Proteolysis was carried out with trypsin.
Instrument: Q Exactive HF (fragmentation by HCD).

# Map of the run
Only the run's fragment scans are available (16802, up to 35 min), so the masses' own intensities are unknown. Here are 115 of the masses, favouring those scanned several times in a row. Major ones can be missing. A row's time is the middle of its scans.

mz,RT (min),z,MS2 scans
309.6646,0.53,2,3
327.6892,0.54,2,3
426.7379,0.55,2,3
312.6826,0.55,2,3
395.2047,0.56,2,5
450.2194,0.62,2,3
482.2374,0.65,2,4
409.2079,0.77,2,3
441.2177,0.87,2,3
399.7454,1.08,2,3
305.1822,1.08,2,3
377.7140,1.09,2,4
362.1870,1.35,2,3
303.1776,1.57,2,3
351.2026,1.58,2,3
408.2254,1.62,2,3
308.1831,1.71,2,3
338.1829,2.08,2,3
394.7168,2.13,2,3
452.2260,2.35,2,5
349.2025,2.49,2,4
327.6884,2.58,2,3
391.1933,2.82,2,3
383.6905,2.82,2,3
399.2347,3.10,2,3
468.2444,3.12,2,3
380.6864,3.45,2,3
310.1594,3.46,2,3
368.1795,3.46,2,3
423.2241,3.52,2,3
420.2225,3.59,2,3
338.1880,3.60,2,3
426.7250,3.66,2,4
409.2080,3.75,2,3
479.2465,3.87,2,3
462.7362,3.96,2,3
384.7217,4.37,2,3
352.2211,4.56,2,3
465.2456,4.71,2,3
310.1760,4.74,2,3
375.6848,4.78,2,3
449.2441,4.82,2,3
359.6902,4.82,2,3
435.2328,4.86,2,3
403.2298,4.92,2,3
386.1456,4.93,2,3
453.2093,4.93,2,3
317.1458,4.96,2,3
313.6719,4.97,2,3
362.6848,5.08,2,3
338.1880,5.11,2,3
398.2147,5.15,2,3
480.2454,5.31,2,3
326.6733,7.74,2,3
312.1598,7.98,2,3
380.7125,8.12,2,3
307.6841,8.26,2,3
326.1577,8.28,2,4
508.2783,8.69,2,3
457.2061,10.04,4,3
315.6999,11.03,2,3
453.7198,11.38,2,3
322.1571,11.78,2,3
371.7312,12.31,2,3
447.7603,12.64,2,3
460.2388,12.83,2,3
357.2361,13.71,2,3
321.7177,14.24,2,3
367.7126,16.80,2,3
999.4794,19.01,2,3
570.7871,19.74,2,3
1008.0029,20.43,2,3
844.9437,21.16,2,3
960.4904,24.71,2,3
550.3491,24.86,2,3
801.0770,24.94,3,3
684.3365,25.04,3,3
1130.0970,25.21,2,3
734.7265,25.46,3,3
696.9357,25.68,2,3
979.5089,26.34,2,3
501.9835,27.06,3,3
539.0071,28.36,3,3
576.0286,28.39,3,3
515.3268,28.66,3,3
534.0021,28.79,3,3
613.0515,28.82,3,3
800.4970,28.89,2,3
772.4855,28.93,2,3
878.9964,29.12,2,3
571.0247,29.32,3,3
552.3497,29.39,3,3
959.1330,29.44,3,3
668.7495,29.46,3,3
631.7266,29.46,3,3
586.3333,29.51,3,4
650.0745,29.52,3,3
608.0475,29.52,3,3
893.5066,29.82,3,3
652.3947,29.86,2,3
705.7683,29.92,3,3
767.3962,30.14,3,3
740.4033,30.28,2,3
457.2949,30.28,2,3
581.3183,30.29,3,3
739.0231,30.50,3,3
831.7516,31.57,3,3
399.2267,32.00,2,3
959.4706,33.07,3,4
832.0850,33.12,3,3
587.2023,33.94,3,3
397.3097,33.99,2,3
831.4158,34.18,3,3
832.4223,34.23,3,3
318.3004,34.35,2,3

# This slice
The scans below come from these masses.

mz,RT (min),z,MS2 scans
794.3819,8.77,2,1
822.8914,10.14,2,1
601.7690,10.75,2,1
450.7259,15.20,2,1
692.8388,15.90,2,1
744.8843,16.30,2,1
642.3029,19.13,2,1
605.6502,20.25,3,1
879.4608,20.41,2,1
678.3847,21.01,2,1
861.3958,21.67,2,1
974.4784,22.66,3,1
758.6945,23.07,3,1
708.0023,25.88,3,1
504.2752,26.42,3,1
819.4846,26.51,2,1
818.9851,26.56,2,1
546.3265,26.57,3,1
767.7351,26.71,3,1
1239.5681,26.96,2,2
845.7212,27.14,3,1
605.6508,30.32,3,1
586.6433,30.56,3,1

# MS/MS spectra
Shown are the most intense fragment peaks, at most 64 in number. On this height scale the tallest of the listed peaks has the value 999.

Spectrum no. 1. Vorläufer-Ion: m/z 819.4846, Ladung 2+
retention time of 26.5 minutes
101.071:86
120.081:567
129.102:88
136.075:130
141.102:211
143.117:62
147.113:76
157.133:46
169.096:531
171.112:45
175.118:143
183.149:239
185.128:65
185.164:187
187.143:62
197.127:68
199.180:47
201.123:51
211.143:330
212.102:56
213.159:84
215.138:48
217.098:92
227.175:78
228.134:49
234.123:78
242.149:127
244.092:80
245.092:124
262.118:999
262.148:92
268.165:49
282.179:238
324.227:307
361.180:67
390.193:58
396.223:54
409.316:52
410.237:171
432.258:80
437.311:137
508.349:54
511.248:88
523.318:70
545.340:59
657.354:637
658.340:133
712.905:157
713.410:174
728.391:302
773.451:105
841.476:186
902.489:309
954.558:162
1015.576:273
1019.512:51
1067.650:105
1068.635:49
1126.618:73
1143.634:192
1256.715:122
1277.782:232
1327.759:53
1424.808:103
Assignment: LVPALQIEDILAVSR as its M+1 isotope (confidence 0.99)
Peak labels:
  175.12 y(1)
  262.15 y(2)
  432.26 y(4)
  545.34 y(5)
  773.45 y(7)
  902.49 y(8)
  1015.58 y(9)
  1143.63 y(10)
  1256.72 y(11)
  1327.76 y(12)
  1424.81 y(13)
  712.91 y(13) 2+
  213.16 b(2)
  1126.62 y(10)-NH3
  185.16 a(2)
  268.17 internal-VPA
  282.18 internal-PAL
  410.24 internal-PALQ
  523.32 internal-PALQI
  101.07 imm(Q)
  713.41 y(13) 2+ isotope

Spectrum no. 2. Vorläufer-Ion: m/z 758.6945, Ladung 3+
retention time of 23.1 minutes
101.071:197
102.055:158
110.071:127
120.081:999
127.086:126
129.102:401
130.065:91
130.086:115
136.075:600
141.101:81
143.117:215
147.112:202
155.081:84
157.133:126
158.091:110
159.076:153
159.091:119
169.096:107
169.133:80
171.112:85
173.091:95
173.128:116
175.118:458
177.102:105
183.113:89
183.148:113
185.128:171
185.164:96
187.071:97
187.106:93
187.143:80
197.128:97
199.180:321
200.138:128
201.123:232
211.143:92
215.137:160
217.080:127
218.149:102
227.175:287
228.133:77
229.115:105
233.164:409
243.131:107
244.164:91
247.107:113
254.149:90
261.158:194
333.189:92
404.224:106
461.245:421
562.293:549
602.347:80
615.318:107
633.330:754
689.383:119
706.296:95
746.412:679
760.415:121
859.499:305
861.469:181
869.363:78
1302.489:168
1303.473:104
Assignment: LFGDSGEYSC[Carbamidomethyl]DALIIATGASAR (confidence 0.99)
Peak labels:
  175.12 y(1)
  333.19 y(3)
  404.22 y(4)
  461.25 y(5)
  562.29 y(6)
  633.33 y(7)
  746.41 y(8)
  859.50 y(9)
  261.16 b(2)
  706.30 b(7)
  869.36 b(8)
  1302.49 b(12)
  158.09 y(1)-NH3
  615.32 y(7)-H2O
  233.16 a(2)
  155.08 internal-AT-H2O
  157.13 internal-AL-CO
  159.08 internal-TG
  173.09 internal-AT
  185.13 internal-AL
  187.07 internal-GE
  199.18 internal-LI-CO
  227.18 internal-LI
  102.06 imm(E)
  120.08 imm(F)
  136.08 imm(Y)

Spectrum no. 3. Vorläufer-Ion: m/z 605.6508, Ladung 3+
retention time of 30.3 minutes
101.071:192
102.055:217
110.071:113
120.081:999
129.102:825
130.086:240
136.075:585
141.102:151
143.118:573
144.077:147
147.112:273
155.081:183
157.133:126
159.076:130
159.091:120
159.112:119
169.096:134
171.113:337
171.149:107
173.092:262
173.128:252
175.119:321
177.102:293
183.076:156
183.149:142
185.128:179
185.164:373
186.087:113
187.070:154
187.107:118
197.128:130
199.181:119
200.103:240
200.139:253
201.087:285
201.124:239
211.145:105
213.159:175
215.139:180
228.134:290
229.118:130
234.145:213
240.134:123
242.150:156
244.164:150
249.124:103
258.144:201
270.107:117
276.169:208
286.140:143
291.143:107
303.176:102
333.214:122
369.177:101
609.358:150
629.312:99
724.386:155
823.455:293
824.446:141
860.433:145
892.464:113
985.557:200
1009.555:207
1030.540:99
Assignment: VASLEGEVLGSYLH[Carbamidomethyl]GAR (confidence 0.35)
Peak labels:
  175.12 y(1)
  303.18 y(3)
  860.43 y(7)
  1030.54 y(9)
  171.11 b(2)
  258.14 b(3)
  240.13 b(3)-H2O
  143.12 a(2)
  102.06 imm(E)
  110.07 imm(H)
  136.08 imm(Y)

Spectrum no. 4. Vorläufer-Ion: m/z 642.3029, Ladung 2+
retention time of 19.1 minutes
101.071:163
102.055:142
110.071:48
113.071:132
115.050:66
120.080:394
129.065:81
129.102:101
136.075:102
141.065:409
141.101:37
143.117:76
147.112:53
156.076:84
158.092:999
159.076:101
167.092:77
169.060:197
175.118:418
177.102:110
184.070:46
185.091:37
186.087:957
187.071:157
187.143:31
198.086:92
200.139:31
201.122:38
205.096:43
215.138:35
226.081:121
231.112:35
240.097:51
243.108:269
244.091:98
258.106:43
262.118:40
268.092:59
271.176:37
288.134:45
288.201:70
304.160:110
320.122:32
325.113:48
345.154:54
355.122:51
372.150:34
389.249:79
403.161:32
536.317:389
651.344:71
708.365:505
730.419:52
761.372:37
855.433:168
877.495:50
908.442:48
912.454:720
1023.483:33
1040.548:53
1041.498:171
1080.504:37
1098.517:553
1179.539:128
Assignment: NAGEGFGDFTIR (confidence 0.99)
Peak labels:
  175.12 y(1)
  288.20 y(2)
  389.25 y(3)
  536.32 y(4)
  651.34 y(5)
  708.37 y(6)
  855.43 y(7)
  912.45 y(8)
  1041.50 y(9)
  1098.52 y(10)
  186.09 b(2)
  243.11 b(3)
  372.15 b(4)
  271.18 y(2)-NH3
  1023.48 y(9)-H2O
  1080.50 y(10)-H2O
  169.06 b(2)-NH3
  226.08 b(3)-NH3
  355.12 b(4)-NH3
  158.09 a(2)
  101.07 internal-AG-CO
  129.07 internal-AG
  159.08 internal-GE-CO
  177.10 internal-GF-CO
  187.07 internal-GE
  187.14 internal-TI-CO
  205.10 internal-GF
  215.14 internal-TI
  240.10 internal-AGE-H2O
  244.09 internal-GEG
  258.11 internal-AGE
  262.12 internal-GFG
  320.12 internal-FGD
  102.06 imm(E)
  120.08 imm(F)

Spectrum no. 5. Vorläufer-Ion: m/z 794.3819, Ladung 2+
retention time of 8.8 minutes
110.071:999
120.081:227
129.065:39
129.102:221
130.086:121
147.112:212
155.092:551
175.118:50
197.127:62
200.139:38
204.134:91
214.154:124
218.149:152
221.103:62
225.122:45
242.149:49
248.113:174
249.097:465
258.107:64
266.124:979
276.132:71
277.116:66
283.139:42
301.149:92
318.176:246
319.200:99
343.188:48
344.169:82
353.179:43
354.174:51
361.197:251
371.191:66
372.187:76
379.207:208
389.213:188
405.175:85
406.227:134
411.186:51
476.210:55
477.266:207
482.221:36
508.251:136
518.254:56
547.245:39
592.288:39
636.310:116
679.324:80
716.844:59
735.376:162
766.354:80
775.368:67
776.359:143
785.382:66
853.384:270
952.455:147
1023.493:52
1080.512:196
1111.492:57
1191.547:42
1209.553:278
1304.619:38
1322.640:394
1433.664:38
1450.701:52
Assignment: HQIEGAVSSSDASTAK (confidence 0.99)
Peak labels:
  147.11 y(1)
  218.15 y(2)
  319.20 y(3)
  406.23 y(4)
  477.27 y(5)
  592.29 y(6)
  679.32 y(7)
  766.35 y(8)
  853.38 y(9)
  952.46 y(10)
  1023.49 y(11)
  1080.51 y(12)
  1209.55 y(13)
  1322.64 y(14)
  1450.70 y(15)
  266.12 b(2)
  379.21 b(3)
  508.25 b(4)
  636.31 b(6)
  735.38 b(7)
  1111.49 b(11)
  129.10 y(1)-H2O
  130.09 y(1)-NH3
  200.14 y(2)-H2O
  1191.55 y(13)-H2O
  1304.62 y(14)-H2O
  1433.66 y(15)-NH3
  716.84 y(15)-H2O 2+
  248.11 b(2)-H2O
  249.10 b(2)-NH3
  361.20 b(3)-H2O
  547.25 b(11)-H2O 2+
  785.38 prec-H2O 2+
  129.07 internal-GA
  214.15 internal-QI-CO
  242.15 internal-QI
  258.11 internal-EGA
  353.18 internal-QIE-H2O
  371.19 internal-QIE
  110.07 imm(H)

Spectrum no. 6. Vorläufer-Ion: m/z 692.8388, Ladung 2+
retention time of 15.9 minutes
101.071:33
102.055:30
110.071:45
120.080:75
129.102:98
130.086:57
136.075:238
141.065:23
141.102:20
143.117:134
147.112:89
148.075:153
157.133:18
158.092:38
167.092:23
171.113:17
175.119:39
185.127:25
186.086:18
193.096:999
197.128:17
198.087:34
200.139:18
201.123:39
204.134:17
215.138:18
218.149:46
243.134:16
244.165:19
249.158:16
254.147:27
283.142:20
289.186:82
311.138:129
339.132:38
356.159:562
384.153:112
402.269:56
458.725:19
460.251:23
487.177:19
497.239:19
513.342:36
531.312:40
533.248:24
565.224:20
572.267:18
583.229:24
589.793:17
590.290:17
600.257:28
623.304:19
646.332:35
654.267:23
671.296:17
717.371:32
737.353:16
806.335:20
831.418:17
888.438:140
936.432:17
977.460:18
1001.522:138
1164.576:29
Assignment: [Carbamidomethyl]-YYLGNADEIAAK (confidence 0.90)
Peak labels:
  147.11 y(1)
  218.15 y(2)
  289.19 y(3)
  402.27 y(4)
  531.31 y(5)
  646.33 y(6)
  717.37 y(7)
  831.42 y(8)
  888.44 y(9)
  1001.52 y(10)
  1164.58 y(11)
  384.15 b(2)
  497.24 b(3)
  129.10 y(1)-H2O
  130.09 y(1)-NH3
  200.14 y(2)-H2O
  201.12 y(2)-NH3
  193.10 a(1)
  356.16 a(2)
  143.12 internal-LG-CO
  157.13 internal-IA-CO
  158.09 internal-NA-CO
  171.11 internal-LG
  185.13 internal-IA
  186.09 internal-NA
  215.14 internal-EI-CO
  243.13 internal-EI
  102.06 imm(E)
  136.08 imm(Y)

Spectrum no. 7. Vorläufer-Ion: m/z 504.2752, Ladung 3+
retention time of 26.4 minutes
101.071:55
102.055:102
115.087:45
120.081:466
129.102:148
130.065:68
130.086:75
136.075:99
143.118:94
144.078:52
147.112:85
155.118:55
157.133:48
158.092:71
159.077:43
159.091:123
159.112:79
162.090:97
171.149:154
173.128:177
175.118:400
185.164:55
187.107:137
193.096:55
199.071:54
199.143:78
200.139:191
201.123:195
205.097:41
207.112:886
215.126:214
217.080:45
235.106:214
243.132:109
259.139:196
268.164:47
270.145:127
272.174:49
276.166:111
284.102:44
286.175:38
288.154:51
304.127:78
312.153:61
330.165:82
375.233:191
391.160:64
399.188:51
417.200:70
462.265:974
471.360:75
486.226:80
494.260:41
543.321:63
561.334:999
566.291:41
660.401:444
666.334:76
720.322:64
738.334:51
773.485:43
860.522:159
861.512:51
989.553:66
Assignment: SFSSLESLVVSVTR (confidence 0.99)
Peak labels:
  175.12 y(1)
  276.17 y(2)
  375.23 y(3)
  462.27 y(4)
  561.33 y(5)
  660.40 y(6)
  773.49 y(7)
  860.52 y(8)
  989.55 y(9)
  235.11 b(2)
  738.33 b(7)
  158.09 y(1)-NH3
  259.14 y(2)-NH3
  543.32 y(5)-H2O
  304.13 b(3)-H2O
  391.16 b(4)-H2O
  720.32 b(7)-H2O
  207.11 a(2)
  159.11 internal-VS-CO
  171.15 internal-VV-CO
  173.13 internal-SL-CO
  187.11 internal-VS
  199.07 internal-ES-H2O
  199.14 internal-VV
  201.12 internal-SL
  217.08 internal-ES
  243.13 internal-LE
  268.16 internal-VVS-H2O
  270.15 internal-SSL-H2O
  286.18 internal-VVS
  288.15 internal-SSL
  312.15 internal-SLE-H2O
  330.17 internal-SLE
  102.06 imm(E)
  120.08 imm(F)

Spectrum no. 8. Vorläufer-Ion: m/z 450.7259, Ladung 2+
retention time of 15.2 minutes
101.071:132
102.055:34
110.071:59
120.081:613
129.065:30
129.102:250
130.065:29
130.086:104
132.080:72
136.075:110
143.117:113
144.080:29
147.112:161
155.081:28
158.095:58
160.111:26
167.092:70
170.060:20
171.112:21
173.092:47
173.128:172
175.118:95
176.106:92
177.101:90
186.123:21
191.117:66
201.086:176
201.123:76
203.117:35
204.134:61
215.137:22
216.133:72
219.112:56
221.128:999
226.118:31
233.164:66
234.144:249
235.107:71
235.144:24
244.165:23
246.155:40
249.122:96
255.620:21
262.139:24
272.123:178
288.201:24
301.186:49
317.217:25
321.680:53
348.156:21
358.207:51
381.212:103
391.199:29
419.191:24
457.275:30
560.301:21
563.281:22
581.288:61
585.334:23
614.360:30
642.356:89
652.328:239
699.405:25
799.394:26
Assignment: TFAEAFSK (confidence 0.99)
Peak labels:
  147.11 y(1)
  234.14 y(2)
  381.21 y(3)
  581.29 y(5)
  652.33 y(6)
  799.39 y(7)
  249.12 b(2)
  129.10 y(1)-H2O
  130.09 y(1)-NH3
  216.13 y(2)-H2O
  563.28 y(5)-H2O
  391.20 y(7)-H2O 2+
  221.13 a(2)
  173.09 internal-AE-CO
  191.12 internal-FA-CO
  201.09 internal-AE
  219.11 internal-FA
  235.11 internal-FS
  272.12 internal-AEA
  348.16 internal-FAE
  419.19 internal-FAEA
  102.06 imm(E)
  120.08 imm(F)
  235.14 y(2) isotope

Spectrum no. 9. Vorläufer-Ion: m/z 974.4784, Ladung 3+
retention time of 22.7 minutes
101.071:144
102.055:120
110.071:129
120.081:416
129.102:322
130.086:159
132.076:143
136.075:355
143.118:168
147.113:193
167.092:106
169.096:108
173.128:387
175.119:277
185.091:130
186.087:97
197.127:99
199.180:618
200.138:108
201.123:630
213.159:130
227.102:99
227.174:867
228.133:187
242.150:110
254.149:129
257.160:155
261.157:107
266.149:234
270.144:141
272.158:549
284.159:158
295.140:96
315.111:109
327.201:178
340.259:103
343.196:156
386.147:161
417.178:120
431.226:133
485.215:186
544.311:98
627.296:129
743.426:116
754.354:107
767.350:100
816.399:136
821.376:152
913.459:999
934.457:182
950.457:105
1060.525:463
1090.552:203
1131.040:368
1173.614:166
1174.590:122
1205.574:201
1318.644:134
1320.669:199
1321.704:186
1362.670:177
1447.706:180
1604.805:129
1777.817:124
Assignment: ILLSSM[Oxidation]PGC[Carbamidomethyl]AVTEVEIDGVLH[Carbamidomethyl]EYSTK (confidence 0.40)
Peak labels:
  147.11 y(1)
  627.30 y(5)
  821.38 y(6)
  934.46 y(7)
  1090.55 y(9)
  1205.57 y(10)
  1318.64 y(11)
  1447.71 y(12)
  1131.04 y(20) 2+
  227.17 b(2)
  340.26 b(3)
  129.10 y(1)-H2O
  130.09 y(1)-NH3
  199.18 a(2)
  254.15 internal-AVT-H2O
  272.16 internal-AVT
  315.11 internal-PGC[Carbamidomethyl]
  386.15 internal-PGC[Carbamidomethyl]A
  485.22 internal-PGC[Carbamidomethyl]AV
  102.06 imm(E)
  110.07 imm(H)
  136.08 imm(Y)

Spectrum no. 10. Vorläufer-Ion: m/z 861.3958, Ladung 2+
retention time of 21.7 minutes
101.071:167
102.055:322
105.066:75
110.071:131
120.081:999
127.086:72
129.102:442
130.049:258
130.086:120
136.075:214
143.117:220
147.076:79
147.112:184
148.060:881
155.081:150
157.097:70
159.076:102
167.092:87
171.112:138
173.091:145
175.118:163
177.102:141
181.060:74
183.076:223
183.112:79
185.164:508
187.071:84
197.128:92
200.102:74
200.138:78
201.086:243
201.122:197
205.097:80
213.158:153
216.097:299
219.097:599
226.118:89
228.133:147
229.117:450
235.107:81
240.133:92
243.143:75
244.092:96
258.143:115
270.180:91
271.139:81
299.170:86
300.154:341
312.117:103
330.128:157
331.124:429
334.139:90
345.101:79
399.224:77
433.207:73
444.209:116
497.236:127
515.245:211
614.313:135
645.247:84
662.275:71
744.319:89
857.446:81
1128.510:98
Assignment: SQDLAVQAEEGFVEAE (confidence 0.99)
Peak labels:
  148.06 y(1)
  219.10 y(2)
  216.10 b(2)
  331.12 b(3)
  444.21 b(4)
  515.25 b(5)
  614.31 b(6)
  1128.51 b(11)
  130.05 y(1)-H2O
  201.09 y(2)-H2O
  330.13 y(3)-H2O
  497.24 b(5)-H2O
  299.17 internal-AVQ
  300.15 internal-DLA
  334.14 internal-EGF
  399.22 internal-DLAV
  433.21 internal-EGFV
  101.07 imm(Q)
  102.06 imm(E)
  120.08 imm(F)

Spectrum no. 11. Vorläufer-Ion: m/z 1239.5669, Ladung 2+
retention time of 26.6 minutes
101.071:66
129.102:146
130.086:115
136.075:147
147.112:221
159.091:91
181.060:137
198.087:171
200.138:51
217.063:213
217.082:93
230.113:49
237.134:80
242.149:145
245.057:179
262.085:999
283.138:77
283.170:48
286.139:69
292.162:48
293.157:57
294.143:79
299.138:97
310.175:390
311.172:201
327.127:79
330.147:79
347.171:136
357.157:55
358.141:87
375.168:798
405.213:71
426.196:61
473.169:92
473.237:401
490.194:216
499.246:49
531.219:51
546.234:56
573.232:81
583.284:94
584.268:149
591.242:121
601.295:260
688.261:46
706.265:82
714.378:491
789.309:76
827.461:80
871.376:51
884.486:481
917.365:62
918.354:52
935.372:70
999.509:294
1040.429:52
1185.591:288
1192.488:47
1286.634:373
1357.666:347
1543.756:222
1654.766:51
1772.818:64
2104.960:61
Assignment: M[Oxidation]NIDTDTQWATWDGILQYYK (confidence 0.99)
Peak labels:
  147.11 y(1)
  310.18 y(2)
  473.24 y(3)
  601.30 y(4)
  714.38 y(5)
  827.46 y(6)
  884.49 y(7)
  999.51 y(8)
  1185.59 y(9)
  1286.63 y(10)
  1357.67 y(11)
  1543.76 y(12)
  262.09 b(2)
  375.17 b(3)
  490.19 b(4)
  591.24 b(5)
  706.27 b(6)
  935.37 b(8)
  1192.49 b(10)
  129.10 y(1)-H2O
  130.09 y(1)-NH3
  292.16 y(2)-H2O
  583.28 y(4)-H2O
  584.27 y(4)-NH3
  198.09 b(2)-CH4SO
  245.06 b(2)-NH3
  311.17 b(3)-CH4SO
  357.16 b(3)-H2O
  358.14 b(3)-NH3
  426.20 b(4)-CH4SO
  473.17 b(4)-NH3
  573.23 b(5)-H2O
  688.26 b(6)-H2O
  789.31 b(7)-H2O
  871.38 b(8)-CH4SO
  917.37 b(8)-H2O
  918.35 b(8)-NH3
  2104.96 b(18)-CH4SO
  347.17 a(3)
  217.08 internal-DT
  230.11 internal-TQ
  242.15 internal-LQ
  286.14 internal-DGI
  405.21 internal-LQY
  531.22 internal-DTQW
  101.07 imm(Q)
  136.08 imm(Y)
  159.09 imm(W)

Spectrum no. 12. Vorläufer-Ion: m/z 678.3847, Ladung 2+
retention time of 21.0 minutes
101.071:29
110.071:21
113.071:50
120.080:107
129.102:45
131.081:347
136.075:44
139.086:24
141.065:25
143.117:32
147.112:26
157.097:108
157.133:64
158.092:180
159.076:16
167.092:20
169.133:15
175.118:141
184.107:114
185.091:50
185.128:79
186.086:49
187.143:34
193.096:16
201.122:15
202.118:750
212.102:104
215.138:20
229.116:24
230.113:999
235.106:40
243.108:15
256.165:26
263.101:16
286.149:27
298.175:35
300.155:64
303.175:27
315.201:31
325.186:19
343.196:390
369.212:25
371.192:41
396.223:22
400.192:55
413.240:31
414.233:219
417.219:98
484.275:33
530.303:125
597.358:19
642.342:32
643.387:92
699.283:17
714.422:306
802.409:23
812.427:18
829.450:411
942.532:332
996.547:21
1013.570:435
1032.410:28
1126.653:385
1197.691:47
Assignment: [Carbamidomethyl]-TALAIDAIINQR (confidence 0.85)
Peak labels:
  175.12 y(1)
  303.18 y(2)
  417.22 y(3)
  530.30 y(4)
  643.39 y(5)
  714.42 y(6)
  829.45 y(7)
  942.53 y(8)
  1013.57 y(9)
  1126.65 y(10)
  1197.69 y(11)
  159.08 b(1)
  230.11 b(2)
  343.20 b(3)
  414.23 b(4)
  642.34 b(6)
  158.09 y(1)-NH3
  286.15 y(2)-NH3
  400.19 y(3)-NH3
  812.43 y(7)-NH3
  996.55 y(9)-NH3
  212.10 b(2)-H2O
  325.19 b(3)-H2O
  396.22 b(4)-H2O
  131.08 a(1)
  202.12 a(2)
  315.20 a(3)
  157.13 internal-AL-CO
  185.13 internal-AL
  201.12 internal-ID-CO
  229.12 internal-ID
  243.11 internal-NQ
  256.17 internal-ALA
  300.16 internal-AID
  371.19 internal-AIDA
  413.24 internal-LAID
  101.07 imm(Q)

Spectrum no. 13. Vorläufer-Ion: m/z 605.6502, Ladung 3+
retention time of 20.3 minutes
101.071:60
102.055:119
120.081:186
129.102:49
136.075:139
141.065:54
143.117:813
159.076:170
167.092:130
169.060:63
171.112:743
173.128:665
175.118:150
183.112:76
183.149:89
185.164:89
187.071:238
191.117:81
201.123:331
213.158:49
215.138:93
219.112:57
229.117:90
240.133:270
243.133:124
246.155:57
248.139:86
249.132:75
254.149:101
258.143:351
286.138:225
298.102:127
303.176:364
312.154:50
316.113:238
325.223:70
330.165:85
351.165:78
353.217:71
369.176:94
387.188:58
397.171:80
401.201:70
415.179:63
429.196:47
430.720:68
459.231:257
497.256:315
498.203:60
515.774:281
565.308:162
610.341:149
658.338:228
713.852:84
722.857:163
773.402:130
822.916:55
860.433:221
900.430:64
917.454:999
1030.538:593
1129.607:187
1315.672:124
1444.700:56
Assignment: VASLEGEVLGSYLH[Carbamidomethyl]GAR (confidence 0.90)
Peak labels:
  175.12 y(1)
  246.16 y(2)
  303.18 y(3)
  497.26 y(4)
  249.13 y(4) 2+
  610.34 y(5)
  773.40 y(6)
  860.43 y(7)
  430.72 y(7) 2+
  917.45 y(8)
  459.23 y(8) 2+
  1030.54 y(9)
  515.77 y(9) 2+
  1129.61 y(10)
  565.31 y(10) 2+
  1315.67 y(12)
  658.34 y(12) 2+
  1444.70 y(13)
  722.86 y(13) 2+
  822.92 y(15) 2+
  171.11 b(2)
  258.14 b(3)
  900.43 y(8)-NH3
  713.85 y(13)-H2O 2+
  240.13 b(3)-H2O
  353.22 b(4)-H2O
  143.12 a(2)
  141.07 internal-AS-H2O
  159.08 internal-AS
  169.06 internal-EG-H2O
  173.13 internal-SL-CO
  183.11 internal-SL-H2O
  185.16 internal-VL-CO
  187.07 internal-EG
  201.12 internal-SL
  213.16 internal-VL
  215.14 internal-LE-CO
  229.12 internal-EV
  243.13 internal-LE
  286.14 internal-GEV
  298.10 internal-EGE-H2O
  312.15 internal-SLE-H2O
  316.11 internal-EGE
  330.17 internal-SLE
  387.19 internal-SLEG
  401.20 internal-ASLE
  415.18 internal-EGEV
  429.20 internal-LEGE
  102.06 imm(E)
  136.08 imm(Y)

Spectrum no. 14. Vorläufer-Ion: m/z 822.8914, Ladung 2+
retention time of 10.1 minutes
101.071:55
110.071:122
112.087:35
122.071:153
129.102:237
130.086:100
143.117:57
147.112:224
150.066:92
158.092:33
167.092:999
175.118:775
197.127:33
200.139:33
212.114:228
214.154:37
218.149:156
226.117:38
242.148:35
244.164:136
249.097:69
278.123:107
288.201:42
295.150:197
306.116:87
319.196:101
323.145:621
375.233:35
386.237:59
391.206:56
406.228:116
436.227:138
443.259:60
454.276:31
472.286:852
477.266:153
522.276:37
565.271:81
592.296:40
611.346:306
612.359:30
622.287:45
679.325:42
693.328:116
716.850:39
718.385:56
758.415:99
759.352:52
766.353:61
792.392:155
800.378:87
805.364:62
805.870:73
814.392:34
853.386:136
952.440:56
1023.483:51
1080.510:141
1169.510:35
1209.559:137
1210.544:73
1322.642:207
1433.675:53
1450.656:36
Assignment: [Carbamidomethyl]-HQIEGAVSSSDASTAK (confidence 0.45) / H[Carbamidomethyl]QIEGAVSSSDASTAK (confidence 0.25)
Positional isomers that this scan does not fully resolve.
Peak labels for the leading candidate:
  147.11 y(1)
  218.15 y(2)
  319.20 y(3)
  406.23 y(4)
  477.27 y(5)
  592.30 y(6)
  679.33 y(7)
  766.35 y(8)
  853.39 y(9)
  952.44 y(10)
  1023.48 y(11)
  1080.51 y(12)
  1209.56 y(13)
  1322.64 y(14)
  323.15 b(2)
  436.23 b(3)
  565.27 b(4)
  622.29 b(5)
  693.33 b(6)
  792.39 b(7)
  129.10 y(1)-H2O
  130.09 y(1)-NH3
  200.14 y(2)-H2O
  1433.68 y(15)-NH3
  716.85 y(15)-H2O 2+
  306.12 b(2)-NH3
  167.09 a(1)
  295.15 a(2)
  214.15 internal-QI-CO
  242.15 internal-QI
  101.07 imm(Q)
  110.07 imm(H)

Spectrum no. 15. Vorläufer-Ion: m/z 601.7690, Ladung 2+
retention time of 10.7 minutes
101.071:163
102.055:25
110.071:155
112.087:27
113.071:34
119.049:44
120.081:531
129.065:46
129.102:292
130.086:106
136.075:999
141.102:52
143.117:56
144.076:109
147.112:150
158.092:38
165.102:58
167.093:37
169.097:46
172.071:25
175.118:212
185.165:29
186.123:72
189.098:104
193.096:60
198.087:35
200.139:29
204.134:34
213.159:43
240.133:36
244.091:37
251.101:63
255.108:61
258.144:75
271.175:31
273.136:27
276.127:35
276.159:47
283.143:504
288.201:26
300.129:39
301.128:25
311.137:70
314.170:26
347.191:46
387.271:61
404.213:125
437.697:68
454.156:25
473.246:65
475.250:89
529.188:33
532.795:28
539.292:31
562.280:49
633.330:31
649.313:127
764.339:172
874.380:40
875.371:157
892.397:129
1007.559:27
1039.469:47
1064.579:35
Assignment: YFQDSSAGAEK (confidence 0.99)
Peak labels:
  147.11 y(1)
  347.19 y(3)
  404.21 y(4)
  475.25 y(5)
  562.28 y(6)
  649.31 y(7)
  764.34 y(8)
  892.40 y(9)
  1039.47 y(10)
  311.14 b(2)
  129.10 y(1)-H2O
  130.09 y(1)-NH3
  258.14 y(2)-H2O
  874.38 y(9)-H2O
  875.37 y(9)-NH3
  437.70 y(9)-H2O 2+
  283.14 a(2)
  129.07 internal-AG
  244.09 internal-QD
  101.07 imm(Q)
  102.06 imm(E)
  120.08 imm(F)
  136.08 imm(Y)

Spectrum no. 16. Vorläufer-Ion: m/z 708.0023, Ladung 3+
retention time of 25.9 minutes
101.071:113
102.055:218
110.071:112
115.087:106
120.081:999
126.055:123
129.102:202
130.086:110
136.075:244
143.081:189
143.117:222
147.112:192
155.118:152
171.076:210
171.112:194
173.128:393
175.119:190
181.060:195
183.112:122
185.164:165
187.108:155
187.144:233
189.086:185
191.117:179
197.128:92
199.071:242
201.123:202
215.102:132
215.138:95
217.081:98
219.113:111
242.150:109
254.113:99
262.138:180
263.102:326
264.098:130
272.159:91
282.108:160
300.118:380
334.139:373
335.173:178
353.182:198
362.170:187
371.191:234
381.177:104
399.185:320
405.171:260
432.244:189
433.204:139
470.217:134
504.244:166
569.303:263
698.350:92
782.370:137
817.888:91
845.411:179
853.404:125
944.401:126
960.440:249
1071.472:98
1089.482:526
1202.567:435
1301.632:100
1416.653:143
Assignment: ESTVAAFDVIEDFEHGIDK (confidence 0.99)
Peak labels:
  147.11 y(1)
  262.14 y(2)
  432.24 y(4)
  569.30 y(5)
  698.35 y(6)
  845.41 y(7)
  960.44 y(8)
  1089.48 y(9)
  1202.57 y(10)
  1301.63 y(11)
  1416.65 y(12)
  782.37 y(13) 2+
  817.89 y(14) 2+
  853.40 y(15) 2+
  217.08 b(2)
  129.10 y(1)-H2O
  130.09 y(1)-NH3
  1071.47 y(9)-H2O
  199.07 b(2)-H2O
  300.12 b(3)-H2O
  399.19 b(4)-H2O
  102.06 a(1)
  189.09 a(2)
  115.09 internal-AA-CO
  143.08 internal-AA
  143.12 internal-VA-CO
  171.11 internal-VA
  173.13 internal-TV-CO
  183.11 internal-TV-H2O
  187.11 internal-DV-CO
  191.12 internal-AF-CO
  201.12 internal-TV
  215.10 internal-DV
  219.11 internal-AF
  242.15 internal-VAA
  263.10 internal-FD
  272.16 internal-TVA
  334.14 internal-AFD
  362.17 internal-FDV
  433.20 internal-AFDV
  110.07 imm(H)
  120.08 imm(F)

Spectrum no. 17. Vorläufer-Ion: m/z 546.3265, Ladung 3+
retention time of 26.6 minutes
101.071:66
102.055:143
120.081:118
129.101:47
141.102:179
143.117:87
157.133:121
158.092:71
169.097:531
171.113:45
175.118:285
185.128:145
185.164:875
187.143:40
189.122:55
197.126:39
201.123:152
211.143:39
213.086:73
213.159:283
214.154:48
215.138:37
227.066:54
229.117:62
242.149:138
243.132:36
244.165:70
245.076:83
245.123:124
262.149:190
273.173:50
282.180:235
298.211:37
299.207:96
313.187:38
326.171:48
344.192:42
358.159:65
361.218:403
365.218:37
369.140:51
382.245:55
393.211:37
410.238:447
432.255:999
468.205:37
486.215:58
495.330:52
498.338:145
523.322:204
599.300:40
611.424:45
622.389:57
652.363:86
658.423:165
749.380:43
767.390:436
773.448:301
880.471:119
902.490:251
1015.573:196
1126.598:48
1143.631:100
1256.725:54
Assignment: LVPALQIEDILAVSR (confidence 0.99)
Peak labels:
  175.12 y(1)
  262.15 y(2)
  361.22 y(3)
  432.26 y(4)
  273.17 y(5) 2+
  658.42 y(6)
  773.45 y(7)
  902.49 y(8)
  1015.57 y(9)
  1143.63 y(10)
  1256.73 y(11)
  213.16 b(2)
  622.39 b(6)
  158.09 y(1)-NH3
  245.12 y(2)-NH3
  344.19 y(3)-NH3
  1126.60 y(10)-NH3
  185.16 a(2)
  141.10 internal-PA-CO
  143.12 internal-AV-CO
  157.13 internal-AL-CO
  169.10 internal-PA
  171.11 internal-AV
  185.13 internal-AL
  197.13 internal-VP
  201.12 internal-DI-CO
  214.15 internal-LQ-CO
  215.14 internal-IE-CO
  227.07 internal-ED-H2O
  229.12 internal-DI
  242.15 internal-LQ
  243.13 internal-IE
  245.08 internal-ED
  282.18 internal-PAL
  298.21 internal-ILA
  313.19 internal-ALQ
  358.16 internal-IED
  410.24 internal-PALQ
  486.22 internal-QIED
  523.32 internal-PALQI
  652.36 internal-PALQIE
  101.07 imm(Q)
  102.06 imm(E)

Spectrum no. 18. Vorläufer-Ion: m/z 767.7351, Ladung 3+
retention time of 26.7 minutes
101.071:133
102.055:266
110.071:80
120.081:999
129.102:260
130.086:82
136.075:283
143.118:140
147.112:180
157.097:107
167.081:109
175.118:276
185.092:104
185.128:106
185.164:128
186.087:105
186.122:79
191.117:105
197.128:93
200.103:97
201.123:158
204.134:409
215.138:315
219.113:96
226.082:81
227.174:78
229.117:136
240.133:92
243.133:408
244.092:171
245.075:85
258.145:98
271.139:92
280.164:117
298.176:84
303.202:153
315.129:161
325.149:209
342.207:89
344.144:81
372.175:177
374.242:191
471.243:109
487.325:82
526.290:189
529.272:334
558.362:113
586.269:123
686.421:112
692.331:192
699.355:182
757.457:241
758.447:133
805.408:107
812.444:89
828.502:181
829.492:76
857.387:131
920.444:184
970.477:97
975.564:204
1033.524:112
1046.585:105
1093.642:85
Assignment: LEEVDLIEANEAFAAQALAVGK (confidence 0.99)
Peak labels:
  147.11 y(1)
  204.13 y(2)
  303.20 y(3)
  374.24 y(4)
  487.33 y(5)
  558.36 y(6)
  686.42 y(7)
  757.46 y(8)
  828.50 y(9)
  975.56 y(10)
  1046.59 y(11)
  243.13 b(2)
  372.18 b(3)
  471.24 b(4)
  586.27 b(5)
  699.36 b(6)
  812.44 b(7)
  129.10 y(1)-H2O
  130.09 y(1)-NH3
  186.12 y(2)-H2O
  215.14 a(2)
  157.10 internal-VG
  185.13 internal-AL
  186.09 internal-AN
  191.12 internal-AF-CO
  200.10 internal-AQ
  201.12 internal-EV-CO
  219.11 internal-AF
  226.08 internal-NE-H2O
  227.17 internal-LI
  229.12 internal-EV
  244.09 internal-NE
  271.14 internal-AAQ
  315.13 internal-EAN
  344.14 internal-EVD
  101.07 imm(Q)
  102.06 imm(E)
  120.08 imm(F)

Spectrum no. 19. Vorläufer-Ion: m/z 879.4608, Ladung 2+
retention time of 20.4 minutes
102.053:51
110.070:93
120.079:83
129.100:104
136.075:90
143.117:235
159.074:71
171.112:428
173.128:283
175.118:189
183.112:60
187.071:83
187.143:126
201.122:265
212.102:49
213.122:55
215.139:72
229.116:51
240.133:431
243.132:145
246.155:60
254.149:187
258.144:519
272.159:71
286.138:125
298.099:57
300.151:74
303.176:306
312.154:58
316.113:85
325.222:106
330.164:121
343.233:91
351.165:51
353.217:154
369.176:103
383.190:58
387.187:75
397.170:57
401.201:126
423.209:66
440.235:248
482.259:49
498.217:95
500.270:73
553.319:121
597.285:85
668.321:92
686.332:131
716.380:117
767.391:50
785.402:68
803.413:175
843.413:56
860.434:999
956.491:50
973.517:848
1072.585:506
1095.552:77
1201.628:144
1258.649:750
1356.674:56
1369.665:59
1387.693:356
Compared with scan 13, the neutral mass is about 57.02 Da lighter. The peaks in common include that scan's b(2), b(3), y(1), y(2) and y(3). Shifted by that mass: that scan's y(4) to 440.24, y(5) to 553.32, y(6) to 716.38, y(7) to 803.41, y(8) to 860.43.
Assignment: VASLEGEVLGSYLHGAR (confidence 0.99)
Peak labels:
  175.12 y(1)
  246.16 y(2)
  303.18 y(3)
  440.24 y(4)
  553.32 y(5)
  716.38 y(6)
  803.41 y(7)
  860.43 y(8)
  973.52 y(9)
  1072.59 y(10)
  1201.63 y(11)
  1258.65 y(12)
  1387.69 y(13)
  171.11 b(2)
  258.14 b(3)
  500.27 b(5)
  686.33 b(7)
  785.40 b(8)
  423.21 y(4)-NH3
  843.41 y(8)-NH3
  956.49 y(9)-NH3
  240.13 b(3)-H2O
  353.22 b(4)-H2O
  482.26 b(5)-H2O
  668.32 b(7)-H2O
  767.39 b(8)-H2O
  143.12 a(2)
  173.13 internal-SL-CO
  183.11 internal-SL-H2O
  187.07 internal-EG
  201.12 internal-SL
  215.14 internal-LE-CO
  229.12 internal-EV
  243.13 internal-LE
  254.15 internal-ASL-H2O
  272.16 internal-ASL
  286.14 internal-GEV
  298.10 internal-EGE-H2O
  312.15 internal-SLE-H2O
  316.11 internal-EGE
  330.16 internal-SLE
  387.19 internal-SLEG
  401.20 internal-ASLE
  102.05 imm(E)
  110.07 imm(H)
  136.08 imm(Y)

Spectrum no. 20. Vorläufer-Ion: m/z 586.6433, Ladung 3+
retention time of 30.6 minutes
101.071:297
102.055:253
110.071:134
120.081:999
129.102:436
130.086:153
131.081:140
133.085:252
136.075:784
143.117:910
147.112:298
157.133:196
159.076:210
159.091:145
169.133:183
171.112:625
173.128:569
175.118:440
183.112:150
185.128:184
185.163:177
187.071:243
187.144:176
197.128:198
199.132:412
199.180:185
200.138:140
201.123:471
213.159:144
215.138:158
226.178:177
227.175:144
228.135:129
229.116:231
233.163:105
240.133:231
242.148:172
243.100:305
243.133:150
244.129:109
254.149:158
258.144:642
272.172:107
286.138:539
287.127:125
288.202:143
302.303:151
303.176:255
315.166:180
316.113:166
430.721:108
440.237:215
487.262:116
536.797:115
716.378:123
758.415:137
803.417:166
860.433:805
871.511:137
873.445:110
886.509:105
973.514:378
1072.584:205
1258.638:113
Same neutral mass as scan 19, at another charge, but 10 min later. Shared peaks include that scan's y(3), y(4), y(6), y(7), y(8), y(9), y(10) and y(12).
Assignment: VASLEGEVLGSYLHGAR (confidence 0.99)
Peak labels:
  175.12 y(1)
  303.18 y(3)
  440.24 y(4)
  716.38 y(6)
  803.42 y(7)
  860.43 y(8)
  430.72 y(8) 2+
  973.51 y(9)
  487.26 y(9) 2+
  1072.58 y(10)
  536.80 y(10) 2+
  1258.64 y(12)
  171.11 b(2)
  258.14 b(3)
  240.13 b(3)-H2O
  143.12 a(2)
  286.14 internal-GEV
  316.11 internal-EGE
  102.06 imm(E)
  110.07 imm(H)
  136.08 imm(Y)

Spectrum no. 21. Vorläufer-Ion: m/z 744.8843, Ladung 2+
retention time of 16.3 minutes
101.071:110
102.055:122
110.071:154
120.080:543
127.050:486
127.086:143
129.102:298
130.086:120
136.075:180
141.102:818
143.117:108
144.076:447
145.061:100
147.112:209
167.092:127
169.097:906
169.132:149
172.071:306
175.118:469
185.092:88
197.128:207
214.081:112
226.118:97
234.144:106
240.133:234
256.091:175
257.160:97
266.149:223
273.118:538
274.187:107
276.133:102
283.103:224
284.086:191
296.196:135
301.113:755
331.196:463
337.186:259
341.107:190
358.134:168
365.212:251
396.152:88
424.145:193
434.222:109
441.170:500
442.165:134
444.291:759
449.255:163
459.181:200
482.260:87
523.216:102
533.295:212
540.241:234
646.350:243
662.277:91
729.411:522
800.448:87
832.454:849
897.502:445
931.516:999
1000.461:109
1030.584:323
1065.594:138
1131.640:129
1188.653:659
Assignment: [Carbamidomethyl]-NEGTVVSVSDGIVR (confidence 0.80)
Peak labels:
  175.12 y(1)
  274.19 y(2)
  444.29 y(4)
  646.35 y(6)
  832.45 y(8)
  931.52 y(9)
  1030.58 y(10)
  1131.64 y(11)
  1188.65 y(12)
  172.07 b(1)
  301.11 b(2)
  358.13 b(3)
  459.18 b(4)
  257.16 y(2)-NH3
  283.10 b(2)-H2O
  284.09 b(2)-NH3
  341.11 b(3)-NH3
  441.17 b(4)-H2O
  540.24 b(5)-H2O
  144.08 a(1)
  273.12 a(2)
  102.06 imm(E)

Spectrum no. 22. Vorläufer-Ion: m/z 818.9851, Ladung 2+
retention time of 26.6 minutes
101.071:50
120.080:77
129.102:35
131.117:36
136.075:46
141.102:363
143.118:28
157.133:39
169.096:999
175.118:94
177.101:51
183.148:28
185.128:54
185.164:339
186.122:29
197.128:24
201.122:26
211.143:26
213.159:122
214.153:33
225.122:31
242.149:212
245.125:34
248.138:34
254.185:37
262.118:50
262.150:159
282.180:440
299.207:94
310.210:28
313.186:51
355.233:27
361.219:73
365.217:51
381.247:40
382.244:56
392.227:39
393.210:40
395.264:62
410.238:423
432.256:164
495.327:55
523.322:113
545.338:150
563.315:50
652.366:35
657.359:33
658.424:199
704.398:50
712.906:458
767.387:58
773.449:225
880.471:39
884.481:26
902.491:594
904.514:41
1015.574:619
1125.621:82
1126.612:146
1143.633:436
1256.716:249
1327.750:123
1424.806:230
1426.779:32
Same neutral mass as scan 17, at another charge and at about the same time. Shared peaks include that scan's y(3), y(4), y(6), y(7), y(8), y(9), y(10) and y(11).
Assignment: LVPALQIEDILAVSR (confidence 0.99)
Peak labels:
  175.12 y(1)
  262.15 y(2)
  361.22 y(3)
  432.26 y(4)
  545.34 y(5)
  658.42 y(6)
  773.45 y(7)
  902.49 y(8)
  1015.57 y(9)
  1143.63 y(10)
  1256.72 y(11)
  1327.75 y(12)
  1424.81 y(13)
  712.91 y(13) 2+
  213.16 b(2)
  310.21 b(3)
  381.25 b(4)
  245.13 y(2)-NH3
  884.48 y(8)-H2O
  1125.62 y(10)-H2O
  1126.61 y(10)-NH3
  563.32 y(10)-H2O 2+
  704.40 y(13)-NH3 2+
  185.16 a(2)
  141.10 internal-PA-CO
  157.13 internal-AL-CO
  169.10 internal-PA
  185.13 internal-AL
  197.13 internal-VP
  214.15 internal-LQ-CO
  242.15 internal-LQ
  282.18 internal-PAL
  313.19 internal-ALQ
  355.23 internal-LQI
  410.24 internal-PALQ
  523.32 internal-PALQI
  652.37 internal-PALQIE
  101.07 imm(Q)

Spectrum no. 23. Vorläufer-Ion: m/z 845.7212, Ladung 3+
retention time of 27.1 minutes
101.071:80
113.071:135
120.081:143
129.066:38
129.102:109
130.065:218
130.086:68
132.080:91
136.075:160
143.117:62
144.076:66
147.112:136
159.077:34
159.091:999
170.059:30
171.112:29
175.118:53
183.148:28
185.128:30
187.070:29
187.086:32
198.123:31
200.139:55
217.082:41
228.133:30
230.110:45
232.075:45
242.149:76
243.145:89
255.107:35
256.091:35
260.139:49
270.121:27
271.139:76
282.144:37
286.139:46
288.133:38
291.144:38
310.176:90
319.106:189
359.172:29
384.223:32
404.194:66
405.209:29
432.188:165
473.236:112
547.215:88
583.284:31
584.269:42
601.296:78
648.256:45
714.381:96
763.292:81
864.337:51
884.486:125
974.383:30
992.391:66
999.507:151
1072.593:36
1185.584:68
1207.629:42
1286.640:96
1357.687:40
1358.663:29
Against scan 11, this peptide measures about 57.02 Da heavier. The peaks in common include scan 11's y(3), y(4), y(5), y(7), y(8), y(9), y(10) and y(11). Shifted by that mass: that scan's b(2) to 319.11, b(3) to 432.19, b(4) to 547.22, b(5) to 648.26, b(6) to 763.29.
Assignment: [Carbamidomethyl]-M[Oxidation]NIDTDTQWATWDGILQYYK (confidence 0.75)
Peak labels:
  147.11 y(1)
  310.18 y(2)
  473.24 y(3)
  601.30 y(4)
  714.38 y(5)
  884.49 y(7)
  999.51 y(8)
  1185.58 y(9)
  1286.64 y(10)
  1357.69 y(11)
  319.11 b(2)
  432.19 b(3)
  547.22 b(4)
  648.26 b(5)
  763.29 b(6)
  864.34 b(7)
  992.39 b(8)
  129.10 y(1)-H2O
  130.09 y(1)-NH3
  583.28 y(4)-H2O
  584.27 y(4)-NH3
  255.11 b(2)-CH4SO
  974.38 b(8)-H2O
  404.19 a(3)
  143.12 internal-GI-CO
  171.11 internal-GI
  200.14 internal-NI-CO
  217.08 internal-DT
  228.13 internal-NI
  242.15 internal-LQ
  260.14 internal-TW-CO
  270.12 internal-TW-H2O
  286.14 internal-DGI
  288.13 internal-TW
  359.17 internal-WAT
  405.21 internal-LQY
  101.07 imm(Q)
  136.08 imm(Y)
  159.09 imm(W)

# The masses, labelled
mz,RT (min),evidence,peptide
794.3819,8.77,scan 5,HQIEGAVSSSDASTAK
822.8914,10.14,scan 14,[Carbamidomethyl]-HQIEGAVSSSDASTAK (only a guess)
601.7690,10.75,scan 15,YFQDSSAGAEK
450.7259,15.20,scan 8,TFAEAFSK
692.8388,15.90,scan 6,[Carbamidomethyl]-YYLGNADEIAAK
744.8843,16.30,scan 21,[Carbamidomethyl]-NEGTVVSVSDGIVR (uncertain)
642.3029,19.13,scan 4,NAGEGFGDFTIR
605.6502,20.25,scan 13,VASLEGEVLGSYLH[Carbamidomethyl]GAR
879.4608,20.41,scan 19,VASLEGEVLGSYLHGAR
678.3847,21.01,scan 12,[Carbamidomethyl]-TALAIDAIINQR
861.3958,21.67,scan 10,SQDLAVQAEEGFVEAE
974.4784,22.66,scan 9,ILLSSM[Oxidation]PGC[Carbamidomethyl]AVTEVEIDGVLH[Carbamidomethyl]EYSTK (only a guess)
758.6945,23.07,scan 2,LFGDSGEYSC[Carbamidomethyl]DALIIATGASAR
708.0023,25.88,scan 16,ESTVAAFDVIEDFEHGIDK
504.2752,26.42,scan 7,SFSSLESLVVSVTR
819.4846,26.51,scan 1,LVPALQIEDILAVSR as its M+1 isotope
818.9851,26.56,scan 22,LVPALQIEDILAVSR
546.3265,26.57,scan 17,LVPALQIEDILAVSR
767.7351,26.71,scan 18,LEEVDLIEANEAFAAQALAVGK
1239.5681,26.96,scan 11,M[Oxidation]NIDTDTQWATWDGILQYYK
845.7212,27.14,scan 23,[Carbamidomethyl]-M[Oxidation]NIDTDTQWATWDGILQYYK (uncertain)
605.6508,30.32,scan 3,VASLEGEVLGSYLH[Carbamidomethyl]GAR (only a guess)
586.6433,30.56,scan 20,VASLEGEVLGSYLHGAR